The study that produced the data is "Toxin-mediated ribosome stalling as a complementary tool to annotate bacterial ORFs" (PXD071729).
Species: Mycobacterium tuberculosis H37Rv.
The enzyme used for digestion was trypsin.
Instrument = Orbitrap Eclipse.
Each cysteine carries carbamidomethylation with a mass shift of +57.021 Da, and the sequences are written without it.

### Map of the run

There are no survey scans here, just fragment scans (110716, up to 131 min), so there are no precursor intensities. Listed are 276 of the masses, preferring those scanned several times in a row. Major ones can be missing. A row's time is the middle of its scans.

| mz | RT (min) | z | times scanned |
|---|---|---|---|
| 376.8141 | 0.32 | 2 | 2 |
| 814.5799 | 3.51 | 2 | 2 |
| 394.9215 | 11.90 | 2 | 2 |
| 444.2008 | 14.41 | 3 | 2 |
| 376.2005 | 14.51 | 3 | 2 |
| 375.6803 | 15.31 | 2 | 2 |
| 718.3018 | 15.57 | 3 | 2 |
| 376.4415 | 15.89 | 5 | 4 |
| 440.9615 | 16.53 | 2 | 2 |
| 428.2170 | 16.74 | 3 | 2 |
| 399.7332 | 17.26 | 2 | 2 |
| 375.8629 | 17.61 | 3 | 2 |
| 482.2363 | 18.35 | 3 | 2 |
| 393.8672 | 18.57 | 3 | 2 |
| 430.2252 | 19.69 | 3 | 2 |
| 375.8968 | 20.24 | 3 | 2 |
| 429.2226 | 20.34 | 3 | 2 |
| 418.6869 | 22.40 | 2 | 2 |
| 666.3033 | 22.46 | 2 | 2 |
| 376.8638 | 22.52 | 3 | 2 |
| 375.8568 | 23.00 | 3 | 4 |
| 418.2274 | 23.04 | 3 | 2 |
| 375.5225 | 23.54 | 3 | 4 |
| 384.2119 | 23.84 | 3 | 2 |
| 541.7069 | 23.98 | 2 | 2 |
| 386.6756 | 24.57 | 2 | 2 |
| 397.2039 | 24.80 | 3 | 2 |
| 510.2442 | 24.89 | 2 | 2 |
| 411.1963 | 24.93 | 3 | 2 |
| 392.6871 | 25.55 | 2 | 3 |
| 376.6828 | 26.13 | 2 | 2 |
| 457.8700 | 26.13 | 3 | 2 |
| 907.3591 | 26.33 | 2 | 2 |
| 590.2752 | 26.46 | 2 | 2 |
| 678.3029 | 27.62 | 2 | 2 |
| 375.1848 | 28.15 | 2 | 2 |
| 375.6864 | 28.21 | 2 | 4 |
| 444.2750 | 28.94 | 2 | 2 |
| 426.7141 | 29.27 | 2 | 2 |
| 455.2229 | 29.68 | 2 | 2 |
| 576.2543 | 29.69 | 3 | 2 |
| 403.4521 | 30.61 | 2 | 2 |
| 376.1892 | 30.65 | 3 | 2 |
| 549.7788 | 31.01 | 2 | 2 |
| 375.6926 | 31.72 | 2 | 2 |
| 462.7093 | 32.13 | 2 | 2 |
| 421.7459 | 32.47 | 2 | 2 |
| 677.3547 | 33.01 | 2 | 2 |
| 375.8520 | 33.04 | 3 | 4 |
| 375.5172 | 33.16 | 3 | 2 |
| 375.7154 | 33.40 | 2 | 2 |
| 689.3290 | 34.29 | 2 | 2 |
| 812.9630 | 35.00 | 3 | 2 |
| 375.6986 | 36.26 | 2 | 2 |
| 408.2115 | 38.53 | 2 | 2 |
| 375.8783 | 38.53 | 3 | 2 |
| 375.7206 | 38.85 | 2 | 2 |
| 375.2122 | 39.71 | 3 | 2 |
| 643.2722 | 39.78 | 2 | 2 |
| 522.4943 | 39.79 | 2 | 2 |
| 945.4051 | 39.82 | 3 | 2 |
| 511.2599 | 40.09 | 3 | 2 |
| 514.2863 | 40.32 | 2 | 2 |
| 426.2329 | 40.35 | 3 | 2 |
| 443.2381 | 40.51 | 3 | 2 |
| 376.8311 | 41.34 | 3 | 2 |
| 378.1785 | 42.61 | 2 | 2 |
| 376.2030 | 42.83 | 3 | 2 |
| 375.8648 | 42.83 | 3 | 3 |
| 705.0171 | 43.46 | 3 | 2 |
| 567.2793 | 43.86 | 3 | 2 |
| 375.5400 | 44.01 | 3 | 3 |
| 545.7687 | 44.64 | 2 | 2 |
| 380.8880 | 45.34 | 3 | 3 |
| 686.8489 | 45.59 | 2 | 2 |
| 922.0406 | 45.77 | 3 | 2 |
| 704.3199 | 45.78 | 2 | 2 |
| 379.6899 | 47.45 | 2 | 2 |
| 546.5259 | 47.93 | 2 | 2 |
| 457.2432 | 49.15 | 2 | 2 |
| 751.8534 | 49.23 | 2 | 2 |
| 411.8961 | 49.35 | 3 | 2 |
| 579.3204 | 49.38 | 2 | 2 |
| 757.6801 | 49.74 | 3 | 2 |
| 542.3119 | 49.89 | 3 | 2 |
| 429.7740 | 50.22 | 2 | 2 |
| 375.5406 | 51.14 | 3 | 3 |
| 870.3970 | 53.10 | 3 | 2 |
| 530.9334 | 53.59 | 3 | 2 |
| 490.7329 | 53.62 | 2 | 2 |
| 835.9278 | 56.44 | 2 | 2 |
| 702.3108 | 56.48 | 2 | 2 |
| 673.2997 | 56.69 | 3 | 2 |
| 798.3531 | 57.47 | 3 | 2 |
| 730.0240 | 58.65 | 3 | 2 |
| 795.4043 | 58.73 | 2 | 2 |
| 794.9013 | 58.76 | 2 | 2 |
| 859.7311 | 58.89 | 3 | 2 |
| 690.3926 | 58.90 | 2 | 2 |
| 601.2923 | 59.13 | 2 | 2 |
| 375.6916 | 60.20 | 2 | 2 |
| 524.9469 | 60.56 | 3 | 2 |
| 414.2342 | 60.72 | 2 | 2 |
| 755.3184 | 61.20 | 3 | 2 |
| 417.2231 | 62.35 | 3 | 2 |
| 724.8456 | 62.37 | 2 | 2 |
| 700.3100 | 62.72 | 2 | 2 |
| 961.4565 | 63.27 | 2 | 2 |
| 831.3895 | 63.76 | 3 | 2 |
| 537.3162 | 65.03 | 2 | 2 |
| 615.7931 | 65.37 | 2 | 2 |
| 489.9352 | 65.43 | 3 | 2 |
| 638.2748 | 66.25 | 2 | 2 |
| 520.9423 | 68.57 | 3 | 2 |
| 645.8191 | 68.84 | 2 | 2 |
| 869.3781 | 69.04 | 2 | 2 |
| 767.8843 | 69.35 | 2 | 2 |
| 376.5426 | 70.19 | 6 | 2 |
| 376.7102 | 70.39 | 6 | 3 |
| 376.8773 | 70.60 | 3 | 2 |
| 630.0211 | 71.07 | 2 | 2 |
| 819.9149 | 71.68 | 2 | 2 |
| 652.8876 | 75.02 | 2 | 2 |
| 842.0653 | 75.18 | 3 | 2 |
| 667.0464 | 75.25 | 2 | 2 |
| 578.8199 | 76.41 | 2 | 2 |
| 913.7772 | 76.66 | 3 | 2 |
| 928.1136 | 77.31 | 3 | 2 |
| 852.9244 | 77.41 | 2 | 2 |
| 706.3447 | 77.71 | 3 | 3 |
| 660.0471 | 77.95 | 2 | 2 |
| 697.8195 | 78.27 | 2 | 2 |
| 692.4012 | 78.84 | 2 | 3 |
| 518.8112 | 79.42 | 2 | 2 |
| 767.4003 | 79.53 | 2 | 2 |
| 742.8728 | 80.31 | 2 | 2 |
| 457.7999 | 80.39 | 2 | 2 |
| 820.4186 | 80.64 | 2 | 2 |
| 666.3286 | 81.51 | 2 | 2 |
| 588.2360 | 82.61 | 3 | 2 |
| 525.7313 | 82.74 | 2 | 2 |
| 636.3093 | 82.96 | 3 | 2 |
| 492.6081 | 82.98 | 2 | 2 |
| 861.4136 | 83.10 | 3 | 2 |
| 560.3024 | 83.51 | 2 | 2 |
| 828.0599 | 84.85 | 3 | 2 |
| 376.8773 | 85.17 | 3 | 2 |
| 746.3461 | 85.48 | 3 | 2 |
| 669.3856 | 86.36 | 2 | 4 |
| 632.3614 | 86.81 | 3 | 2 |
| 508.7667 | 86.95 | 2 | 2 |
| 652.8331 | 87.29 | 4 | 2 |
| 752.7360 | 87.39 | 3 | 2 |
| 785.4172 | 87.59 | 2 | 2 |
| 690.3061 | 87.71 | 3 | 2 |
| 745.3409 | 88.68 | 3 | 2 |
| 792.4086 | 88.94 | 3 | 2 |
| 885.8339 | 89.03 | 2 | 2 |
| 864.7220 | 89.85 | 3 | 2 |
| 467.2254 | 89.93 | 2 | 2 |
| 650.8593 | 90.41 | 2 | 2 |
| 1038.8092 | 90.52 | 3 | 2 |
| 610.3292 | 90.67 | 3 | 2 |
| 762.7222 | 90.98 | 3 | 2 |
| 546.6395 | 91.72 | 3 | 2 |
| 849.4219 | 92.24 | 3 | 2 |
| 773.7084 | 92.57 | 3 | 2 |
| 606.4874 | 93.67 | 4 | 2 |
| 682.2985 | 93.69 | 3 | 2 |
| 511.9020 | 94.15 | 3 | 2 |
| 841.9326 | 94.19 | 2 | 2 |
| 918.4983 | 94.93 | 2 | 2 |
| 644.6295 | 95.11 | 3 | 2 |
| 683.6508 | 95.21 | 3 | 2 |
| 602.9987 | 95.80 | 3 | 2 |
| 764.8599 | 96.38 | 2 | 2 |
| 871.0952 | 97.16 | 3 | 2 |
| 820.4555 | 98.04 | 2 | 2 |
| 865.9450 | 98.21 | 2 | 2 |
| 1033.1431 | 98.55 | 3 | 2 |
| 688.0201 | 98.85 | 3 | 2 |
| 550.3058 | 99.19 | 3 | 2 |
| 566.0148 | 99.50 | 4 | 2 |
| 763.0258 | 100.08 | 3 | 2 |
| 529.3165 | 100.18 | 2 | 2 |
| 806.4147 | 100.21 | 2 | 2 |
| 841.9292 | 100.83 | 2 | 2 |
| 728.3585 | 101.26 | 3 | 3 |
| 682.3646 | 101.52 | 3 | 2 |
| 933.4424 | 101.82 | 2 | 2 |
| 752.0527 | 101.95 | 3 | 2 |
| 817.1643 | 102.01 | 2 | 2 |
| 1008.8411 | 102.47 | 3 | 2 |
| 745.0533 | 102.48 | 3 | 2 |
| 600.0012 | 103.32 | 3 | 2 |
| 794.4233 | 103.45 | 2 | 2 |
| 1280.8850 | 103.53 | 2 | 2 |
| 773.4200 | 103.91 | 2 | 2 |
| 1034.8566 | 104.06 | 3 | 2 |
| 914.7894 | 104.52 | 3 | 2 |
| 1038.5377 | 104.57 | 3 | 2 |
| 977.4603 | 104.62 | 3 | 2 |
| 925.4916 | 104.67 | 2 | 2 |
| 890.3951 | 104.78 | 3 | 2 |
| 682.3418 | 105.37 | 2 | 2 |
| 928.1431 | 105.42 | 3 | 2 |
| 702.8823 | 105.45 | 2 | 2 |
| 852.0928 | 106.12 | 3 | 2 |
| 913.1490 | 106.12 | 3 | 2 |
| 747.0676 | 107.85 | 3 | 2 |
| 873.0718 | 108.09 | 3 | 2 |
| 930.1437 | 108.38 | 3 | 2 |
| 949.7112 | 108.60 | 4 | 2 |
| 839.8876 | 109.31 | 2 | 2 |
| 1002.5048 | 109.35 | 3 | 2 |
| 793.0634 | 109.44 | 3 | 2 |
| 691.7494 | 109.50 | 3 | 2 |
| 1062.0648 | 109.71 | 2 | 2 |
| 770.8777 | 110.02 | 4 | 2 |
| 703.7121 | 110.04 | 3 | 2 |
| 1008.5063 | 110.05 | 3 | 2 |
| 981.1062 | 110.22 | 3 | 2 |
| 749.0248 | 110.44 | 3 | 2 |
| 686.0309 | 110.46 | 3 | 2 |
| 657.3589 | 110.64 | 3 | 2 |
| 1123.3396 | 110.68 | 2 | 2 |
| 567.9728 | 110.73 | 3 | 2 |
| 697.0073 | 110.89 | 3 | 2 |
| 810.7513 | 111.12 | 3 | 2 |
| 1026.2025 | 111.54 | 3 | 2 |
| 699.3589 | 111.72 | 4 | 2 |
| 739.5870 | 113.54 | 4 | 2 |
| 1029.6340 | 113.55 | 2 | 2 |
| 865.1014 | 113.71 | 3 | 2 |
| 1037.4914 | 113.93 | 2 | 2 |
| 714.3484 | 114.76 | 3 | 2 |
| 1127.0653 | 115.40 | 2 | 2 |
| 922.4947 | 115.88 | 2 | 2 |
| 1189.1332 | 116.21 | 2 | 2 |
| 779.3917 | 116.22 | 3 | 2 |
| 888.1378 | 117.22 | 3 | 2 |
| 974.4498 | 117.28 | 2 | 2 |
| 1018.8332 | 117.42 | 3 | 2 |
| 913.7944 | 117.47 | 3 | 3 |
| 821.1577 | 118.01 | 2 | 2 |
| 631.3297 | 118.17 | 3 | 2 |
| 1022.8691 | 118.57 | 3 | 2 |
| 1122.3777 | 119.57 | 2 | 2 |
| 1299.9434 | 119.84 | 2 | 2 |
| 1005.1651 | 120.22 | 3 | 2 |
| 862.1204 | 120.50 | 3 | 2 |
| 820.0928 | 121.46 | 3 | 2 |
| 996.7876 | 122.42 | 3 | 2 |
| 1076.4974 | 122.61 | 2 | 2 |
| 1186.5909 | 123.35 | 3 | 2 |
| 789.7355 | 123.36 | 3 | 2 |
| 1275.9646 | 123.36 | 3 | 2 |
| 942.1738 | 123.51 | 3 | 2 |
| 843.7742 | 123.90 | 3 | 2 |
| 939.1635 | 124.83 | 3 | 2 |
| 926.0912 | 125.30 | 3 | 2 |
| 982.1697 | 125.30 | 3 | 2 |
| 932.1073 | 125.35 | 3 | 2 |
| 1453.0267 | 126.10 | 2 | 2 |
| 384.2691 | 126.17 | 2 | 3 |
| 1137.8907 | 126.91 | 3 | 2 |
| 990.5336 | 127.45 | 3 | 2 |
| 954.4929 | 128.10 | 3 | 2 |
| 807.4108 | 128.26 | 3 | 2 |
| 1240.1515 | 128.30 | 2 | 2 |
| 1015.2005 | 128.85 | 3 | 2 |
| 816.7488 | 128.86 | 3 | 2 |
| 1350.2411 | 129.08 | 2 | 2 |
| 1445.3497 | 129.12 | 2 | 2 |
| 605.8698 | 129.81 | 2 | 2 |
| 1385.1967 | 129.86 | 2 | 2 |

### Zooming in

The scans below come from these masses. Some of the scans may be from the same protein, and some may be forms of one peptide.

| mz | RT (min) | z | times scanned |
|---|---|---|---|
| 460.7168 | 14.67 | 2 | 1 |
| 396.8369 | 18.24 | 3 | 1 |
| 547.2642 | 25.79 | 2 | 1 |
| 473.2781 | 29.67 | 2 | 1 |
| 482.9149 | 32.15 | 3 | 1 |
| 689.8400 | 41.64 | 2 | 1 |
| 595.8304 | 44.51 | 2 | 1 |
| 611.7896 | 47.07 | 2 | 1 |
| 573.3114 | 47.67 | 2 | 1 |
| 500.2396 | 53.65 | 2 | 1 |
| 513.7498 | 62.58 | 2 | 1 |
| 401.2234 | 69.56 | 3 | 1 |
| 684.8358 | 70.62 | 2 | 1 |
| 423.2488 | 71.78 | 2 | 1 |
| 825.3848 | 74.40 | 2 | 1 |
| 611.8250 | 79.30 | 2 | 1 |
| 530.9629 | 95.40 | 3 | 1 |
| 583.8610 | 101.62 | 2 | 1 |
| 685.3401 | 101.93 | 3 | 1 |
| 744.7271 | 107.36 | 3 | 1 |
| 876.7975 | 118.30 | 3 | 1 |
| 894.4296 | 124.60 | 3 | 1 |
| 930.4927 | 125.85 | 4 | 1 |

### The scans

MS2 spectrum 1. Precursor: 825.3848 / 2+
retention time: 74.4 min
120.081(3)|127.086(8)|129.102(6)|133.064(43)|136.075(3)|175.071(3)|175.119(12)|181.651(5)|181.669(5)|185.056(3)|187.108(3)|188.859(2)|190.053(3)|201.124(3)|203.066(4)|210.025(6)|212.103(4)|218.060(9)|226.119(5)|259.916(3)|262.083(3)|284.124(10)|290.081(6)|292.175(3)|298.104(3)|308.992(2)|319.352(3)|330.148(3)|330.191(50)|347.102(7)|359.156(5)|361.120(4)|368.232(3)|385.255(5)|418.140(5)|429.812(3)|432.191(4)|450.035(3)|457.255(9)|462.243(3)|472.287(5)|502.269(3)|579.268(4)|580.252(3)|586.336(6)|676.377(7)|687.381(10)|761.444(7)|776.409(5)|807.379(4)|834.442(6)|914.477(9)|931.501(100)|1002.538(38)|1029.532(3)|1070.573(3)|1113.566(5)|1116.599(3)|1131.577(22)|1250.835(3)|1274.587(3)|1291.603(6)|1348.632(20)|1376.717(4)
Candidate sequences:
1. DSVGCEAPFTNSPLR (prob. 0.99)
Source protein: Probable lipoprotein LpqJ (lpqJ, O06295)
Peak annotations:
120.081  immonium F
175.071  a2
175.119  y1
185.056  b2-18
187.108  int(SV)
203.066  b2
218.060  int(GC)
262.083  int(CE-28)
284.124  b3-18
290.081  int(CE)
347.102  int(GCE)
359.156  b4
361.120  int(CEA)
368.232  y3-17
385.255  y3
418.140  int(GCEA)
472.287  y4
586.336  y5
687.381  y6
834.442  y7
914.477  y8-17
931.501  y8
1002.538  y9
1113.566  y10-18
1131.577  y10
1274.587  y11-17
1291.603  y11
1348.632  y12

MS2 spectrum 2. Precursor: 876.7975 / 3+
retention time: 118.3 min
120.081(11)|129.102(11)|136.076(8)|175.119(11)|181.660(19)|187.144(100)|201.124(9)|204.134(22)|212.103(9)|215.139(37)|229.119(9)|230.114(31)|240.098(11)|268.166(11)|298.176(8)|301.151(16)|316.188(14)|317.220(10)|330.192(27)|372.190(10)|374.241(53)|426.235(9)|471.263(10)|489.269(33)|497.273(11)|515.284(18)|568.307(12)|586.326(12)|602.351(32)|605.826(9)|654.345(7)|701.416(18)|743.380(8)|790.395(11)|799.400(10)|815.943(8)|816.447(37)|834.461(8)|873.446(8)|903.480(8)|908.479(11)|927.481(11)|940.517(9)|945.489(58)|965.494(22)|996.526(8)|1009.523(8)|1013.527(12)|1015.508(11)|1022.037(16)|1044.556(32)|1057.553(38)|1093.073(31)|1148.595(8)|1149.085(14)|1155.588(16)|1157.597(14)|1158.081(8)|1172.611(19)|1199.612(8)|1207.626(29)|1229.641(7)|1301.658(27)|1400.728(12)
Candidate sequences:
1. TLTQAALNADKTVEQVEDVLDGLGK (prob. 0.99)
Source protein: ATPase (Rv1444c, O06815)
Peak annotations:
129.102  y1-18
187.144  a2
201.124  int(TV)
204.134  y2
212.103  int(TQ-18)
215.139  b2
229.119  int(VE)
230.114  int(TQ)
298.176  b3-18
301.151  int(TQA)
316.188  b3
317.220  y3
372.190  int(TQAA)
374.241  y4
426.235  b4-18
489.269  y5
497.273  b5-18
515.284  b5
568.307  b6-18
586.326  b6
602.351  y6
605.826  b12-18^2+
701.416  y7
816.447  y8
908.479  y17^2+
927.481  y9-18
945.489  y9
965.494  y18^2+
1013.527  y19-17^2+
1022.037  y19^2+
1044.556  y10
1057.553  y20^2+
1093.073  y21^2+
1148.595  y22-17^2+
1155.588  y11-17
1172.611  y11
1207.626  y23^2+
1301.658  y12
1400.728  y13

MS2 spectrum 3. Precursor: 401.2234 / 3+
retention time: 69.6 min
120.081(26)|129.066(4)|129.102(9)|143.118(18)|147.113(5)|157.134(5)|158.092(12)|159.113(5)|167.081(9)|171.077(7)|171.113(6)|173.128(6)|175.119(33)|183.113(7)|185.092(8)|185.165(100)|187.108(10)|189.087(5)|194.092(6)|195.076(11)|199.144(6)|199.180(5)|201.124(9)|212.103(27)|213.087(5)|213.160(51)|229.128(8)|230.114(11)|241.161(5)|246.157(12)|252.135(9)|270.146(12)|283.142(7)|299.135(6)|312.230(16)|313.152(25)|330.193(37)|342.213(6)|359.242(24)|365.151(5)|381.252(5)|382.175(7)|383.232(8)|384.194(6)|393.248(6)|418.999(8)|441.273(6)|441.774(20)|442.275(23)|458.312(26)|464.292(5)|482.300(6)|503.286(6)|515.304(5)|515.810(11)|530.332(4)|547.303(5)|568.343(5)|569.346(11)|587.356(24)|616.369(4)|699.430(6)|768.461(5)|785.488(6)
Candidate sequences:
1. NSVSGAVEVLAR (prob. 0.90)
Source protein: 2,3,4,5-tetrahydropyridine-2,6-dicarboxylate N-succinyltransferase (dapD, P9WP21)
Peak annotations:
158.092  y1-17
175.119  y1
229.128  y2-17
246.157  y2
283.142  b3-18
342.213  y3-17
359.242  y3
441.273  int(VEVL)
458.312  y4
569.346  y5-18
587.356  y5

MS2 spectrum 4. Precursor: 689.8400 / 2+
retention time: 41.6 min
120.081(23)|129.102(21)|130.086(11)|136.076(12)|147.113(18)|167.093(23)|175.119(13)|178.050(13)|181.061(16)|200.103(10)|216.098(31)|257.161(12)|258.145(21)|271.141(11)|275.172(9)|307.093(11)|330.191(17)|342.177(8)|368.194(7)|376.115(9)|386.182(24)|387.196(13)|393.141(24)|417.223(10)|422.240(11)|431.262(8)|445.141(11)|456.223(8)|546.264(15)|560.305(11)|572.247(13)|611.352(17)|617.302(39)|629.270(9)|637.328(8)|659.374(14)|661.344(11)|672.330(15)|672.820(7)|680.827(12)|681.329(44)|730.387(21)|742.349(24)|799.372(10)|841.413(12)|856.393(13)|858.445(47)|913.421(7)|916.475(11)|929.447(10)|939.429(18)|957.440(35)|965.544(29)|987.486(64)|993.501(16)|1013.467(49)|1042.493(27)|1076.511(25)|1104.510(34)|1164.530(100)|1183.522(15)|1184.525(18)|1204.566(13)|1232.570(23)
Candidate sequences:
1. RNDGEGLGGTFQK (prob. 0.99)
Source protein: Deazaflavin-dependent nitroreductase (ddn, P9WP15)
Peak annotations:
120.081  immonium F
129.102  y1-18
130.086  y1-17
147.113  y1
216.098  int(GGT)
257.161  y2-18
258.145  y2-17
275.172  y2
386.182  b3
422.240  y3
572.247  b5
629.270  b6
637.328  y6
681.329  precursor-17^2+
742.349  b7
799.372  b8
856.393  b9
929.447  a10
939.429  b10-18
957.440  b10
993.501  y10
1076.511  a11
1104.510  b11
1204.566  y12-18
1232.570  b12

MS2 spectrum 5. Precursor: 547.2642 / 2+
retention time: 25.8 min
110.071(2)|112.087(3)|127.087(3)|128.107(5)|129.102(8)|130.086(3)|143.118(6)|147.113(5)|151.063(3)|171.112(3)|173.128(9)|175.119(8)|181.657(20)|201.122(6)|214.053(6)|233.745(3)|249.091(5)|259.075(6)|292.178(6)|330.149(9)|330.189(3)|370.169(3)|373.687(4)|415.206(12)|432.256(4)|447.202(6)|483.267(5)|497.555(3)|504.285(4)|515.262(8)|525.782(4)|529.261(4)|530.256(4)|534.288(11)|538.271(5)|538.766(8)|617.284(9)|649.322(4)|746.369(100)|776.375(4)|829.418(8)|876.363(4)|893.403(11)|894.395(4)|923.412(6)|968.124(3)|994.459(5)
Candidate sequences:
1. VTM(ox)PDSNSVK (prob. 0.99)
Source protein: 2,3,4,5-tetrahydropyridine-2,6-dicarboxylate N-succinyltransferase (dapD, P9WP21)
Peak annotations:
129.102  y1-18
130.086  y1-17
147.113  y1
173.128  a2
201.122  b2
249.091  int(TM(ox))
330.149  b3-18
373.687  y7^2+
415.206  y8-64^2+
447.202  y8^2+
515.262  precursor-64^2+
534.288  y5
649.322  y6
746.369  y7
893.403  y8
994.459  y9

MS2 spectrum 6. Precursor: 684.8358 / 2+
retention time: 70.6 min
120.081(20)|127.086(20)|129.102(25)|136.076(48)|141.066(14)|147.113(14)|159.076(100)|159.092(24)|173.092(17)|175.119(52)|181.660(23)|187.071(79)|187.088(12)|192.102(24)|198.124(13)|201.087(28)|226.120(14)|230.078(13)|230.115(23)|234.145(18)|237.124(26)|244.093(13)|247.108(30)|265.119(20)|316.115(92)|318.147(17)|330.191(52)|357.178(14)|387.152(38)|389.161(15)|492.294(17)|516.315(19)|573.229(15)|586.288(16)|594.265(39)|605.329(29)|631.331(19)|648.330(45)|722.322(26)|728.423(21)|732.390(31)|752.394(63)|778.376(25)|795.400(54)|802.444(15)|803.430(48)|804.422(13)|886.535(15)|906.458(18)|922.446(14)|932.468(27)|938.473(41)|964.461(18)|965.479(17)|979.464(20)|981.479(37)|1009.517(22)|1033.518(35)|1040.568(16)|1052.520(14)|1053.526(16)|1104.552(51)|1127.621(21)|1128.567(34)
Candidate sequences:
1. YTATEATDILDR (prob. 0.99)
Source protein: 3-[(3aS,4S,7aS)-7a-methyl-1,5-dioxo-octahydro-1H-inden-4-yl]propanoyl:CoA ligase (fadD3, P96843)
Peak annotations:
136.076  immonium Y
175.119  y1
237.124  a2
247.108  b2-18
265.119  b2
318.147  b3-18
516.315  y4
732.390  y6
803.430  y7
932.468  y8
1033.518  y9
1104.552  y10

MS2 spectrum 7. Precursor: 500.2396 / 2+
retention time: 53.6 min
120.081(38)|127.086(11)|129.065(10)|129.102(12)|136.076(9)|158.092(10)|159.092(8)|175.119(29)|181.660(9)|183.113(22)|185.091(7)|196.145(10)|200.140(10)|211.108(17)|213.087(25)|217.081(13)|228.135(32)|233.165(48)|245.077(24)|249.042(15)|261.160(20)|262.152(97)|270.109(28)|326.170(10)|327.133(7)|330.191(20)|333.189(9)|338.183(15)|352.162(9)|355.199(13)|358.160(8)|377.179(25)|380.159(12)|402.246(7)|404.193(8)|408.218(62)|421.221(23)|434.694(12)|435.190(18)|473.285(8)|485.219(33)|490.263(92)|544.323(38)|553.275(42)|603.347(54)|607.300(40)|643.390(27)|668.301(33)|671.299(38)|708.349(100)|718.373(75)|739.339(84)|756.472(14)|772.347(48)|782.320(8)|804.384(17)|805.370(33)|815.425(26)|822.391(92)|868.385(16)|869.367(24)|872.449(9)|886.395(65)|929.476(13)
Candidate sequences:
1. INTWM(ox)YR (prob. 0.99)
Source protein: Deazaflavin-dependent nitroreductase (ddn, P9WP15)
Peak annotations:
136.076  immonium Y
158.092  y1-17
159.092  immonium W
175.119  y1
200.140  a2
211.108  b2-17
228.135  b2
338.183  y2
421.221  y3-64
434.694  y6-18^2+
485.219  y3
607.300  y4-64
671.299  y4
708.349  y5-64
772.347  y5
822.391  y6-64
868.385  y6-18
869.367  y6-17
886.395  y6
Probable second peptide in the scan: AGGPDILDSR (2+, m/z 500.76): b2 129.065, y2 262.152, y3 377.179, y4 490.263, y5 603.347, y6 718.373, y7 815.425, y8 872.449, y9 929.476

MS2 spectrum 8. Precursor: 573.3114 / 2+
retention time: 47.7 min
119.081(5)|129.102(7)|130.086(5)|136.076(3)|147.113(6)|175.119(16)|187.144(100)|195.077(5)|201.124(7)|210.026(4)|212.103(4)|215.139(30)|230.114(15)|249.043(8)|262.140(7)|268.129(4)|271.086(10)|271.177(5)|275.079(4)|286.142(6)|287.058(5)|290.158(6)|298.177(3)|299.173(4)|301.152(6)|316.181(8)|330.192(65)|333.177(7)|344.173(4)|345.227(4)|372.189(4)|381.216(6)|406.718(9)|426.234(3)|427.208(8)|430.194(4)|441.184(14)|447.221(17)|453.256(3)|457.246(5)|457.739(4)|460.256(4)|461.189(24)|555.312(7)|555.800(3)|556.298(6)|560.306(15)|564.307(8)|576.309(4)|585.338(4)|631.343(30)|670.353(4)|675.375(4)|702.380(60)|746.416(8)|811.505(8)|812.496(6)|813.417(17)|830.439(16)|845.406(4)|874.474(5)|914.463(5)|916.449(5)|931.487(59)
Candidate sequences:
1. TLTQAALNADK (prob. 0.99)
Source protein: ATPase (Rv1444c, O06815)
Peak annotations:
129.102  y1-18
130.086  y1-17
147.113  y1
187.144  a2
212.103  int(TQ-18)
215.139  b2
230.114  int(TQ)
262.140  y2
298.177  b3-18
299.173  int(ALN)
301.152  int(TQA)
333.177  y3
372.189  int(TQAA)
406.718  y8-18^2+
426.234  b4-18
430.194  y4-17
447.221  y4
457.246  y9-18^2+
457.739  y9-17^2+
560.306  y5
564.307  precursor-18^2+
631.343  y6
702.380  y7
813.417  y8-17
830.439  y8
914.463  y9-17
931.487  y9
Probable second peptide in the scan: ASLQAVSQVSR (2+, m/z 573.32): y1 175.119, y5 576.309, y6 675.375, y7 746.416, y8 874.474

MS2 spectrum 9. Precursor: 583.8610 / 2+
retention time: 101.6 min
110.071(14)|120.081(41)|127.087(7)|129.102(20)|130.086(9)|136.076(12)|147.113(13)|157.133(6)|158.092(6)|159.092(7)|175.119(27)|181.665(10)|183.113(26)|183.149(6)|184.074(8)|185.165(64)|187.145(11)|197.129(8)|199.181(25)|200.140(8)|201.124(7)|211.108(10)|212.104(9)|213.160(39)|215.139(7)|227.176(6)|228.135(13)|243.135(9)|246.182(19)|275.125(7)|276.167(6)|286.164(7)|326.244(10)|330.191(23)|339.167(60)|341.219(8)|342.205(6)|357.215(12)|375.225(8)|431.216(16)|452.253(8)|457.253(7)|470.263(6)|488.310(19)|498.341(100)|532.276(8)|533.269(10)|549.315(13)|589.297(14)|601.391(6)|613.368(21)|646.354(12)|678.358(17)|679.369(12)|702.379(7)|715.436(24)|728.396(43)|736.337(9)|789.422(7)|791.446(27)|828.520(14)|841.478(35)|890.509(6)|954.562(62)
Candidate sequences:
1. LVLIDDPILR (prob. 0.99)
Source protein: Probable M18 family aminopeptidase 2 (apeB, P9WHT1)
Peak annotations:
158.092  y1-17
175.119  y1
185.165  a2
213.160  b2
326.244  b3
342.205  int(LID)
498.341  y4
613.368  y5
728.396  y6
841.478  y7
954.562  y8
Probable second peptide in the scan: IDKGEFVFLIGPSGSGK (3+, m/z 584.32): y1 147.113, b3 357.215, y6 532.276, y7 589.297, y8 702.379

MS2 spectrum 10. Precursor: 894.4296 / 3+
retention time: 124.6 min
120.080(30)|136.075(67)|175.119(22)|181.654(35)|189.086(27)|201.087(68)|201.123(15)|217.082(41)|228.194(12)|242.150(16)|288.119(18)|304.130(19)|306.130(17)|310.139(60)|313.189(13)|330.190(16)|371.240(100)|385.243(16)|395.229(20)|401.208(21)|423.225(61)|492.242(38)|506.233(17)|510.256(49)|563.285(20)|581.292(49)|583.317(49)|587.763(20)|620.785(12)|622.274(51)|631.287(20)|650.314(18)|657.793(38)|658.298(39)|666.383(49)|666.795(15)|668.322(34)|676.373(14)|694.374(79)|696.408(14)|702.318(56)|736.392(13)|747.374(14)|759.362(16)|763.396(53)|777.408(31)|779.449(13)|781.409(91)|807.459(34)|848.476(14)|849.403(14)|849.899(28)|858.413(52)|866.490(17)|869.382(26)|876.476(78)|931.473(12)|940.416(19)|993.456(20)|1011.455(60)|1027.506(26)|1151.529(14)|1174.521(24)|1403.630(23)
Candidate sequences:
1. ELM(ox)GAHDVAAYSAALQAFLSAELSEA (prob. 0.90)
Source protein: Probable M18 family aminopeptidase 2 (apeB, P9WHT1)
Peak annotations:
120.080  immonium F
136.075  immonium Y
201.087  y2-18
242.150  int(VAA)
288.119  y3-18
306.130  y3
313.189  int(ALQ)
401.208  y4-18
506.233  b10^2+
587.763  b11^2+
622.274  b12-18^2+
631.287  b12^2+
657.793  b13-18^2+
658.298  b13-18^2+ M+1
666.795  b13^2+
702.318  b14^2+
849.403  b17-18^2+
849.899  b17-17^2+
858.413  b17^2+
869.382  b8
940.416  b9
993.456  b10-18
1011.455  b10
1174.521  b11
1403.630  b14

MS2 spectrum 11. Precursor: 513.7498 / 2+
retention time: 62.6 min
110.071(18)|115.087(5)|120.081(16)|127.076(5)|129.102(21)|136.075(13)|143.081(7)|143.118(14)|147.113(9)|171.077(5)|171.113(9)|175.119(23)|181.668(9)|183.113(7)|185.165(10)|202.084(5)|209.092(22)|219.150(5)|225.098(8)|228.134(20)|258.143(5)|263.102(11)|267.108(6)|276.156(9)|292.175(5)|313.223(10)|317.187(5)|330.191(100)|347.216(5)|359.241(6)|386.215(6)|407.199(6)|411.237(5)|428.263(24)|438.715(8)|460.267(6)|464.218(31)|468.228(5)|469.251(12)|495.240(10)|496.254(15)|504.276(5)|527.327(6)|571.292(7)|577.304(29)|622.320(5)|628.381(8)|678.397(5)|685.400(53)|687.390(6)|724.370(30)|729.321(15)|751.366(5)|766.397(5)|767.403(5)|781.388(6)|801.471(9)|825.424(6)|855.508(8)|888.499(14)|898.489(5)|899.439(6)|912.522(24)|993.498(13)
Candidate sequences:
1. GGSTFLGMEK (prob. 0.99)
Source protein: ESX-1 secretion system protein EccCa1 (eccCa1, P9WNB3)
Peak annotations:
120.081  immonium F
129.102  y1-18
147.113  y1
202.084  b3
258.143  y2-18
276.156  y2
407.199  y3
464.218  y4
577.304  y5
724.370  y6
825.424  y7

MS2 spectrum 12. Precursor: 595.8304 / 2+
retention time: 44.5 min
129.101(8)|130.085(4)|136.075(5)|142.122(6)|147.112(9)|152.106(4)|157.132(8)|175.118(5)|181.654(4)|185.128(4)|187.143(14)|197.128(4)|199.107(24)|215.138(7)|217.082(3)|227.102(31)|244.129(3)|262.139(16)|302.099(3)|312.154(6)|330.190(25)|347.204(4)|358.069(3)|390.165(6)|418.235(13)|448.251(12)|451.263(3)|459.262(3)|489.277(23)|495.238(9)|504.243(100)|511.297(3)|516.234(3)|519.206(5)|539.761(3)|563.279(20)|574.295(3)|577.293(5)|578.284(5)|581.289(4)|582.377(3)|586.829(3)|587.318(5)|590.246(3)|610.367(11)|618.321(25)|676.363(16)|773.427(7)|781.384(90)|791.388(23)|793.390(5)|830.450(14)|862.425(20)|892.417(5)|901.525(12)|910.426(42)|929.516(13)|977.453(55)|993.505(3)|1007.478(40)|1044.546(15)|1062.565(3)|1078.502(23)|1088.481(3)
Candidate sequences:
1. RGPVTVYGVDK (prob. 0.99)
Source protein: 2,3,4,5-tetrahydropyridine-2,6-dicarboxylate N-succinyltransferase (dapD, P9WP21)
Peak annotations:
129.101  y1-18
130.085  y1-17
136.075  immonium Y
147.112  y1
244.129  y2-18
262.139  y2
511.297  b5
563.279  y5-18
581.289  y5
586.829  precursor-18^2+
587.318  precursor-17^2+
610.367  b6
773.427  b7
830.450  b8
901.525  a9
929.516  b9
1044.546  b10
Probable second peptide in the scan: LTDADIDATTR (2+, m/z 596.30): y1 175.118, b2 215.138, y4 448.251, y6 676.363, y7 791.388, y8 862.425, y9 977.453, y10 1078.502

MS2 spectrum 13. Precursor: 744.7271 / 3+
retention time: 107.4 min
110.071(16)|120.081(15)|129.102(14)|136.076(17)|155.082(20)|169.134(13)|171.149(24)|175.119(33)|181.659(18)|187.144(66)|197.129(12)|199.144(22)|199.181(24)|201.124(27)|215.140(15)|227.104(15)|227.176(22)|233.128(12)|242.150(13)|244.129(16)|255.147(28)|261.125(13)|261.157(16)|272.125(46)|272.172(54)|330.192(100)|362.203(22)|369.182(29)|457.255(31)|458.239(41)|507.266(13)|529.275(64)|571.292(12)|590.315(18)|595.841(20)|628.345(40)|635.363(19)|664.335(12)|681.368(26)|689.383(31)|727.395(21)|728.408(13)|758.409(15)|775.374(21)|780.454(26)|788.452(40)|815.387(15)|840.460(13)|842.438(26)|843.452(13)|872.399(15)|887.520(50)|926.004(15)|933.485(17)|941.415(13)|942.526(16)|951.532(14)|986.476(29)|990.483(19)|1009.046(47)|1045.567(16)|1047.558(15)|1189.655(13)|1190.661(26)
Candidate sequences:
1. GPHAPDSLPGGPYVVVVDLTGGK (prob. 0.90)
Source protein: ESX-1 secretion system protein EccCa1 (eccCa1, P9WNB3)
Peak annotations:
110.071  immonium H
129.102  y1-18
136.076  immonium Y
155.082  b2
244.129  y3-17
261.157  y3
362.203  y4
590.315  y6
689.383  y7
775.374  b8
788.452  y8
887.520  y9
986.476  b11

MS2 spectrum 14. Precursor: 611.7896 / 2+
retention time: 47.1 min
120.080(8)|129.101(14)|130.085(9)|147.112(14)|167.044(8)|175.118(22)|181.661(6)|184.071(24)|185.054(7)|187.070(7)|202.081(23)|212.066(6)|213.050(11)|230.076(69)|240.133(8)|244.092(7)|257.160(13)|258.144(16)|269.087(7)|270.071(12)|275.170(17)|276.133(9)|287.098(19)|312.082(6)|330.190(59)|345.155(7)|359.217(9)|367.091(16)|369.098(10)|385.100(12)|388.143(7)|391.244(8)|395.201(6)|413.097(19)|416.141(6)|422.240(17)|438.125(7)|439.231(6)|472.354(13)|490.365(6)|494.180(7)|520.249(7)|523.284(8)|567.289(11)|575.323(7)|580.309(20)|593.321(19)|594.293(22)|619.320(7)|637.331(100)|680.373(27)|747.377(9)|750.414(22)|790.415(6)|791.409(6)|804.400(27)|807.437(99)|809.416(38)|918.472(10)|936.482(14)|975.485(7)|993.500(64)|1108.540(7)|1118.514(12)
Compared with scan 4, the neutral mass is about 156.10 Da lighter. The peaks in common include that scan's y1, y2, y3, y6 and y10. Shifted by that mass: that scan's b3 to 230.076 (b2 here), b5 to 416.141 (b4 here).
Candidate sequences:
1. NDGEGLGGTFQK (prob. 0.99)
Source protein: Deazaflavin-dependent nitroreductase (ddn, P9WP15)
Peak annotations:
120.080  immonium F
129.101  y1-18
130.085  y1-17
147.112  y1
187.070  int(GE)
202.081  a2
212.066  b2-18
213.050  b2-17
230.076  b2
244.092  int(GEG)
257.160  y2-18
258.144  y2-17
269.087  b3-18
270.071  b3-17
275.170  y2
276.133  int(FQ)
287.098  b3
388.143  a4
416.141  b4
422.240  y3
523.284  y4
580.309  y5
619.320  y6-18
637.331  y6
750.414  y7
790.415  y8-17
807.437  y8
918.472  y9-18
936.482  y9
975.485  y10-18
993.500  y10
1108.540  y11

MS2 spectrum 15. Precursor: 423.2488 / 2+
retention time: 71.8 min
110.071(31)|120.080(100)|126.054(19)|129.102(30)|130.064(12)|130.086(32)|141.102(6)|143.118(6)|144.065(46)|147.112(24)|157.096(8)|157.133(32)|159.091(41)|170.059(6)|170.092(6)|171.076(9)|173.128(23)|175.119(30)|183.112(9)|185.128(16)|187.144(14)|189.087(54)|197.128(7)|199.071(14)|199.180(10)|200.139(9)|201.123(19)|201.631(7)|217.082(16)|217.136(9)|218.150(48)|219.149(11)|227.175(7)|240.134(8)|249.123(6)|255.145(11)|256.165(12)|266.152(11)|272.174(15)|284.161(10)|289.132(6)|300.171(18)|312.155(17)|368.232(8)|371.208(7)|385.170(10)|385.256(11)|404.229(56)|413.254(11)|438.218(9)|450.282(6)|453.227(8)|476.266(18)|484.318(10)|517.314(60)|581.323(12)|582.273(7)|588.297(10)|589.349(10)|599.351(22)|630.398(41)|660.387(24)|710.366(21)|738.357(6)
Candidate sequences:
1. FVDVLPR (prob. 0.98)
Source protein: 3-[(3aS,4S,7aS)-7a-methyl-1,5-dioxo-octahydro-1H-inden-4-yl]propanoyl:CoA ligase (fadD3, P96843)
Peak annotations:
120.080  immonium F
175.119  y1
219.149  a2
255.145  y2-17
272.174  y2
368.232  y3-17
385.256  y3
484.318  y4
599.351  y5
Probable second peptide in the scan: ALAIAVMR (2+, m/z 422.76): b2 185.128, b3 256.165, y4 476.266, y5 589.349, y6 660.387

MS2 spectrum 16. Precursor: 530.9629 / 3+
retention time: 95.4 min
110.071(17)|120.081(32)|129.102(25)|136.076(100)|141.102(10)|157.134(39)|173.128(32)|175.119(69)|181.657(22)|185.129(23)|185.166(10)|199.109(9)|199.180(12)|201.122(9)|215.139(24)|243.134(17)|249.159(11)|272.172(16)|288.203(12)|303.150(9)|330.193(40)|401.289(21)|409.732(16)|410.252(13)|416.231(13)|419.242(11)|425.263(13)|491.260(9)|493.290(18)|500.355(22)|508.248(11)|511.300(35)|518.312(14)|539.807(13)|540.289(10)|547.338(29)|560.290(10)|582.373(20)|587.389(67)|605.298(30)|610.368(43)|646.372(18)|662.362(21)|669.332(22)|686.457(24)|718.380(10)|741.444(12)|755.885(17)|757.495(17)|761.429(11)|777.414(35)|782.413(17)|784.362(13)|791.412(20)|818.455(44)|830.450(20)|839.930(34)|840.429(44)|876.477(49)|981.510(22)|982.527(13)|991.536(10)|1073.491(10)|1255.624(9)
Relative to scan 12, this peptide measures about 400.22 Da heavier. Shared peaks include that scan's b5, b6 and b8. Moved by the same mass: scan 12's y1 to 547.338 (y4 here), y2 to 662.362 (y5 here), y5 to 981.510 (y8 here).
Candidate sequences:
1. RGPVTVYGVDKFPR (prob. 0.99)
Source protein: 2,3,4,5-tetrahydropyridine-2,6-dicarboxylate N-succinyltransferase (dapD, P9WP21)
Peak annotations:
120.081  immonium F
136.076  immonium Y
175.119  y1
272.172  y2
409.732  y7^2+
410.252  b4
419.242  y3
491.260  y8^2+
493.290  b5-18
511.300  b5
547.338  y4
582.373  a6
610.368  b6
662.362  y5
761.429  y6
818.455  y7
830.450  b8
981.510  y8
Probable second peptide in the scan: IESLPASQRDEIIEDLHR (4+, m/z 531.03): b2 243.134, y3 425.263, y4 540.289, y5 669.332, y6 782.413, b9 982.527

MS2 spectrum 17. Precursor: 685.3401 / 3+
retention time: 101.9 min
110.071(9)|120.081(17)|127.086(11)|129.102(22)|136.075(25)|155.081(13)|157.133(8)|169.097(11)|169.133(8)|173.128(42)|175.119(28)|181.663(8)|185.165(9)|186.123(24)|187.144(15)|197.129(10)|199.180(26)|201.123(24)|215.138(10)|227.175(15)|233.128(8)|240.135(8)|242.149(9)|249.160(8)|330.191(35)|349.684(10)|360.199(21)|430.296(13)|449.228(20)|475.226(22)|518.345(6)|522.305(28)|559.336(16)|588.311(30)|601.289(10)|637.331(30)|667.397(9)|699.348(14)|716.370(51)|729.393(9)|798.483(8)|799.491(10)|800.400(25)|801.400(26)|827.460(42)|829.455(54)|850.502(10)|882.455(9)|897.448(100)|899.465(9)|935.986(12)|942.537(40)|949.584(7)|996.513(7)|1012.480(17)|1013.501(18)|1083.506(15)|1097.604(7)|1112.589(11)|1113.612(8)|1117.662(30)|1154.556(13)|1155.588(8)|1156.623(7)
Candidate sequences:
1. TVIGSLDDVAADPYDAYLR (prob. 0.99)
Source protein: 2,3,4,5-tetrahydropyridine-2,6-dicarboxylate N-succinyltransferase (dapD, P9WP21)
Peak annotations:
136.075  immonium Y
173.128  a2
175.119  y1
201.123  b2
242.149  int(VAA)
449.228  y7^2+
522.305  y4
637.331  y5
800.400  y6
801.400  b8
882.455  b9-18
897.448  y7
1012.480  y8
1083.506  y9
1154.556  y10
Probable second peptide in the scan: ILTATVDNANVLLQIDNAR (3+, m/z 685.38): b2 227.175, y3 360.199, y4 475.226, y5 588.311, y6 716.370, y7 829.455, y8 942.537, b11 1112.589

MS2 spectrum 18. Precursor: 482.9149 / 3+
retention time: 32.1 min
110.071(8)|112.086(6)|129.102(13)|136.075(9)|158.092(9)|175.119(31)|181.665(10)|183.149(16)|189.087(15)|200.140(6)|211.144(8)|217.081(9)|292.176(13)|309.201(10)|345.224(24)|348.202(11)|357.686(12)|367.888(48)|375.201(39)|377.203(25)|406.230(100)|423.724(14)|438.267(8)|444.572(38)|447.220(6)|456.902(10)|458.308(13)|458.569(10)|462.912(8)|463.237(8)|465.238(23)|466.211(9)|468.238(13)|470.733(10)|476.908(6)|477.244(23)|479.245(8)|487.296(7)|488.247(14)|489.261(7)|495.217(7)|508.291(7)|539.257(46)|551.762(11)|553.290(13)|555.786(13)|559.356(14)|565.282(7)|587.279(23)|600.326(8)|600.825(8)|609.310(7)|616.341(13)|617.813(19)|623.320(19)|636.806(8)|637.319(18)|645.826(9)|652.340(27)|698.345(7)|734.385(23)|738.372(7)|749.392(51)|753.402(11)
Candidate sequences:
1. DDDRRTETIAVR (prob. 0.90)
Source protein: 2,3,4,5-tetrahydropyridine-2,6-dicarboxylate N-succinyltransferase (dapD, P9WP21)
Peak annotations:
112.086  immonium R-17
158.092  y1-17
175.119  y1
345.224  y3
367.888  y9^3+
406.230  y10^3+
444.572  y11^3+
458.308  y4
476.908  precursor-18^3+
477.244  precursor-17^3+
495.217  b8^2+
551.762  b9^2+
559.356  y5
587.279  b10^2+
600.326  y10-17^2+
600.825  y10-17^2+ M+1
636.806  b11^2+

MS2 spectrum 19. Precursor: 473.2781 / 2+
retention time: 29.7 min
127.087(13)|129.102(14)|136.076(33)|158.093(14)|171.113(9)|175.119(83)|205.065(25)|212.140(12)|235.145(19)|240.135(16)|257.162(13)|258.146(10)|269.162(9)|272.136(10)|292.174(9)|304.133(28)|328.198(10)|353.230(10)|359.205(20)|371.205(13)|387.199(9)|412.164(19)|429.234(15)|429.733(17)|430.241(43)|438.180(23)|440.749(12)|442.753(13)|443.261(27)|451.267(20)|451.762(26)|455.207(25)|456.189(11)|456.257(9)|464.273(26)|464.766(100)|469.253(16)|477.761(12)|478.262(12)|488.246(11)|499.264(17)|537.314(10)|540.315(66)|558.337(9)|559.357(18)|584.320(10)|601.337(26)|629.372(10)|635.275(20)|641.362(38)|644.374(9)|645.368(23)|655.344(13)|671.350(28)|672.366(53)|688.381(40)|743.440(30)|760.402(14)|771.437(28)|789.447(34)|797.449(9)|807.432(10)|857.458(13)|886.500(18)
Candidate sequences:
1. RTETIAVR (prob. 0.99)
Source protein: 2,3,4,5-tetrahydropyridine-2,6-dicarboxylate N-succinyltransferase (dapD, P9WP21)
Peak annotations:
158.093  y1-17
175.119  y1
257.162  y2-17
328.198  y3-17
359.205  a3
387.199  b3
464.273  precursor-18^2+
464.766  precursor-17^2+
488.246  b4
559.357  y5
601.337  b5
644.374  a6
655.344  b6-17
672.366  b6
743.440  a7
771.437  b7
789.447  y7
Probable second peptide in the scan: M(ox)GVTPPQAK (2+, m/z 472.75): b2 205.065, b3 304.133, y4 443.261, y5 540.315, y6 641.362, y8 797.449

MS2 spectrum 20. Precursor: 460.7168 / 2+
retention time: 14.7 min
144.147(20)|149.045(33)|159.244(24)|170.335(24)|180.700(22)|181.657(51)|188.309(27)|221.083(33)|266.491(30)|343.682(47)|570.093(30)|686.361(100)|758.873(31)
Candidate sequences:
1. M(ox)SPQQASR (prob. 0.60)
Source protein: ESX-1 secretion system protein EccCa1 (eccCa1, P9WNB3), if the peptide is right
Peak annotations:
343.682  y6^2+
686.361  y6

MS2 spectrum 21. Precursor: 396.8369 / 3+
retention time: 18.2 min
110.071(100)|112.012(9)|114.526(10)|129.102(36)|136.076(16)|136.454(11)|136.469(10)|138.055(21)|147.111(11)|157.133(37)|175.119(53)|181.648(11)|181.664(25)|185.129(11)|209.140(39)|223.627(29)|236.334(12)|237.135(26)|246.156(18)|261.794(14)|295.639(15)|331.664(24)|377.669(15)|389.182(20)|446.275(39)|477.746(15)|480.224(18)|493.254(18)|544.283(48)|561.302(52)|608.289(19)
Candidate sequences:
1. M(ox)YTDTDRDR (prob. 0.95)
Source protein: ESX-1 secretion system protein EccCa1 (eccCa1, P9WNB3)
Peak annotations:
136.076  immonium Y
175.119  y1
223.627  y3^2+
331.664  y5^2+
389.182  y6^2+

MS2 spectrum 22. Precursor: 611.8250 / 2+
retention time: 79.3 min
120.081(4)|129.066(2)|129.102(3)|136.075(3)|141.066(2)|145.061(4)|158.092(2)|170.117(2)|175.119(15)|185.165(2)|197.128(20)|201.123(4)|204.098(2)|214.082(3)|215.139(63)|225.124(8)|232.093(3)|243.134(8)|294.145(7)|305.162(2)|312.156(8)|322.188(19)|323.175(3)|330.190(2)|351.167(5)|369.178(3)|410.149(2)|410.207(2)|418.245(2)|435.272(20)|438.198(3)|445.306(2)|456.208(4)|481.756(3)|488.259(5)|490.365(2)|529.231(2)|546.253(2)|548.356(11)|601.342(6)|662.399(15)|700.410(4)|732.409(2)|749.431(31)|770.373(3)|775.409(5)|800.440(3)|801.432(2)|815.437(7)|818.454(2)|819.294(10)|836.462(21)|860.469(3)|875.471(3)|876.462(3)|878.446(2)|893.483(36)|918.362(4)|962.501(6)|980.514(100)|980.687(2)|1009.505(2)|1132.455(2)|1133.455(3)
Candidate sequences:
1. ELSGSSNLLFR (prob. 0.99)
Source protein: 2,3,4,5-tetrahydropyridine-2,6-dicarboxylate N-succinyltransferase (dapD, P9WP21)
Peak annotations:
120.081  immonium F
145.061  int(SG)
158.092  y1-17
175.119  y1
201.123  int(LS)
214.082  int(SGS-18)
215.139  a2
225.124  b2-18
232.093  int(SGS)
243.134  b2
305.162  y2-17
312.156  b3-18
322.188  y2
369.178  b4-18
418.245  y3-17
435.272  y3
456.208  b5-18
481.756  y9-18^2+
548.356  y4
662.399  y5
732.409  y6-17
749.431  y6
770.373  b8-18
818.454  y7-18
836.462  y7
875.471  y8-18
876.462  y8-17
893.483  y8
962.501  y9-18
980.514  y9
Probable second peptide in the scan: CEREEDVVDVINQAR (3+, m/z 611.29): y4 488.259, y5 601.342, y6 700.410, y7 815.437, b6 819.294, b7 918.362, b9 1132.455

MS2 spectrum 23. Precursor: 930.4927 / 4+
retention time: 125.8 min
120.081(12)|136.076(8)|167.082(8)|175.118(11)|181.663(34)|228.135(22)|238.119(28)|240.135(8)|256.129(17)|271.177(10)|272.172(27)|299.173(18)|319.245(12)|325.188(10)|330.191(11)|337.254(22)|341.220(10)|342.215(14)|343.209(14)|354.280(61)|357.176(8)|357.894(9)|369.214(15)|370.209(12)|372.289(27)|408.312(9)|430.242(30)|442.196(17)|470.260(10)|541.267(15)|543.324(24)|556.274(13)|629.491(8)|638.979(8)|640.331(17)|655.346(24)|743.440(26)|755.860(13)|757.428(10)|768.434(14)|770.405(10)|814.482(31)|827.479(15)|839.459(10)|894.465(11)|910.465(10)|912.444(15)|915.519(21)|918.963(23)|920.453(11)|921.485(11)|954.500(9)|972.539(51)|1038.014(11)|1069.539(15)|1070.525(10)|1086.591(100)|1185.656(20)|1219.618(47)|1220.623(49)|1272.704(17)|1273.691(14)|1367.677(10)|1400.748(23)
Candidate sequences:
1. AGVAAADVLAADLMTHDLTPSALIGASVNGTASLLSAPR at M+1 (prob. 0.99)
Source protein: Probable M18 family aminopeptidase 2 (apeB, P9WHT1)
Peak annotations:
175.118  y1
228.135  b3
238.119  int(PSA-18)
256.129  int(PSA)
271.177  a4
272.172  y2
299.173  b4
342.215  a5
343.209  y3
357.176  int(AADV)
369.214  int(PSAL)
370.209  b5
430.242  y4
543.324  y5
556.274  b7
655.346  b8
743.440  y7
757.428  y16^2+
768.434  b9
814.482  y8
839.459  b10
915.519  y9
918.963  b19^2+
972.539  y10
1086.591  y11
1185.656  y12
1272.704  y13
1400.748  y15

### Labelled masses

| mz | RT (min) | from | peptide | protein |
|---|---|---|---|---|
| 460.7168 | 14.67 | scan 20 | M(ox)SPQQASR (uncertain) | eccCa1, if the peptide is right |
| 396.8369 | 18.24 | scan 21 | M(ox)YTDTDRDR | eccCa1 |
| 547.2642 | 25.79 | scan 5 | VTM(ox)PDSNSVK | dapD |
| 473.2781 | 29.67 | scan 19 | RTETIAVR | dapD |
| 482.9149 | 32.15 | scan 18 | DDDRRTETIAVR | dapD |
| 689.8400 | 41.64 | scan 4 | RNDGEGLGGTFQK | ddn |
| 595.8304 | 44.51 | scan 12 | RGPVTVYGVDK | dapD |
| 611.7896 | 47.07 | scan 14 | NDGEGLGGTFQK | ddn |
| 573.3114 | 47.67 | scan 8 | TLTQAALNADK | ATPase (O06815) |
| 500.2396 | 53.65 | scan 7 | INTWM(ox)YR | ddn |
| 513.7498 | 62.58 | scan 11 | GGSTFLGMEK | eccCa1 |
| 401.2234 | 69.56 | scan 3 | NSVSGAVEVLAR | dapD |
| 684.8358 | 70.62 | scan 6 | YTATEATDILDR | fadD3 |
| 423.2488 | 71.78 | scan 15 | FVDVLPR | fadD3 |
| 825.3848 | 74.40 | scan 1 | DSVGCEAPFTNSPLR | lpqJ |
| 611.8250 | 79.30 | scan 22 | ELSGSSNLLFR | dapD |
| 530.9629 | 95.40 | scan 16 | RGPVTVYGVDKFPR | dapD |
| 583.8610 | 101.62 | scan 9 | LVLIDDPILR | apeB |
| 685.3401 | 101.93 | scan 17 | TVIGSLDDVAADPYDAYLR | dapD |
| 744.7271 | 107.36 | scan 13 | GPHAPDSLPGGPYVVVVDLTGGK | eccCa1 |
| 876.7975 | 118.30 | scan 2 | TLTQAALNADKTVEQVEDVLDGLGK | ATPase (O06815) |
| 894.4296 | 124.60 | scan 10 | ELM(ox)GAHDVAAYSAALQAFLSAELSEA | apeB |
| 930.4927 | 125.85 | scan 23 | AGVAAADVLAADLMTHDLTPSALIGASVNGTASLLSAPR at M+1 | apeB |

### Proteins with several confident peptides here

- Scans 2 and 8: 2 peptides of ATPase (Rv1444c, O06815). These scans cover residues 20-44 of its 136 residues.
- Scans 3, 5, 12, 16, 17, 18, 19 and 22: 8 peptides of 2,3,4,5-tetrahydropyridine-2,6-dicarboxylate N-succinyltransferase (dapD, P9WP21). These scans cover residues 58-88, 137-150, 268-277, 280-290 and 292-303 of its 317 residues.
- Scans 4, 7 and 14: 3 peptides of Deazaflavin-dependent nitroreductase (ddn, P9WP15). These scans cover residues 24-43 of its 151 residues.
- Scans 6 and 15: 2 peptides of 3-[(3aS,4S,7aS)-7a-methyl-1,5-dioxo-octahydro-1H-inden-4-yl]propanoyl:CoA ligase (fadD3, P96843). These scans cover residues 90-101 and 486-492 of its 507 residues.
- Scans 9, 10 and 23: 3 peptides of Probable M18 family aminopeptidase 2 (apeB, P9WHT1). These scans cover residues 137-146, 190-228 and 408-433 of its 433 residues.
- Scans 11, 13 and 21: 3 peptides of ESX-1 secretion system protein EccCa1 (eccCa1, P9WNB3). These scans cover residues 306-328, 436-444 and 514-523 of its 747 residues. Scan 20 may belong here too.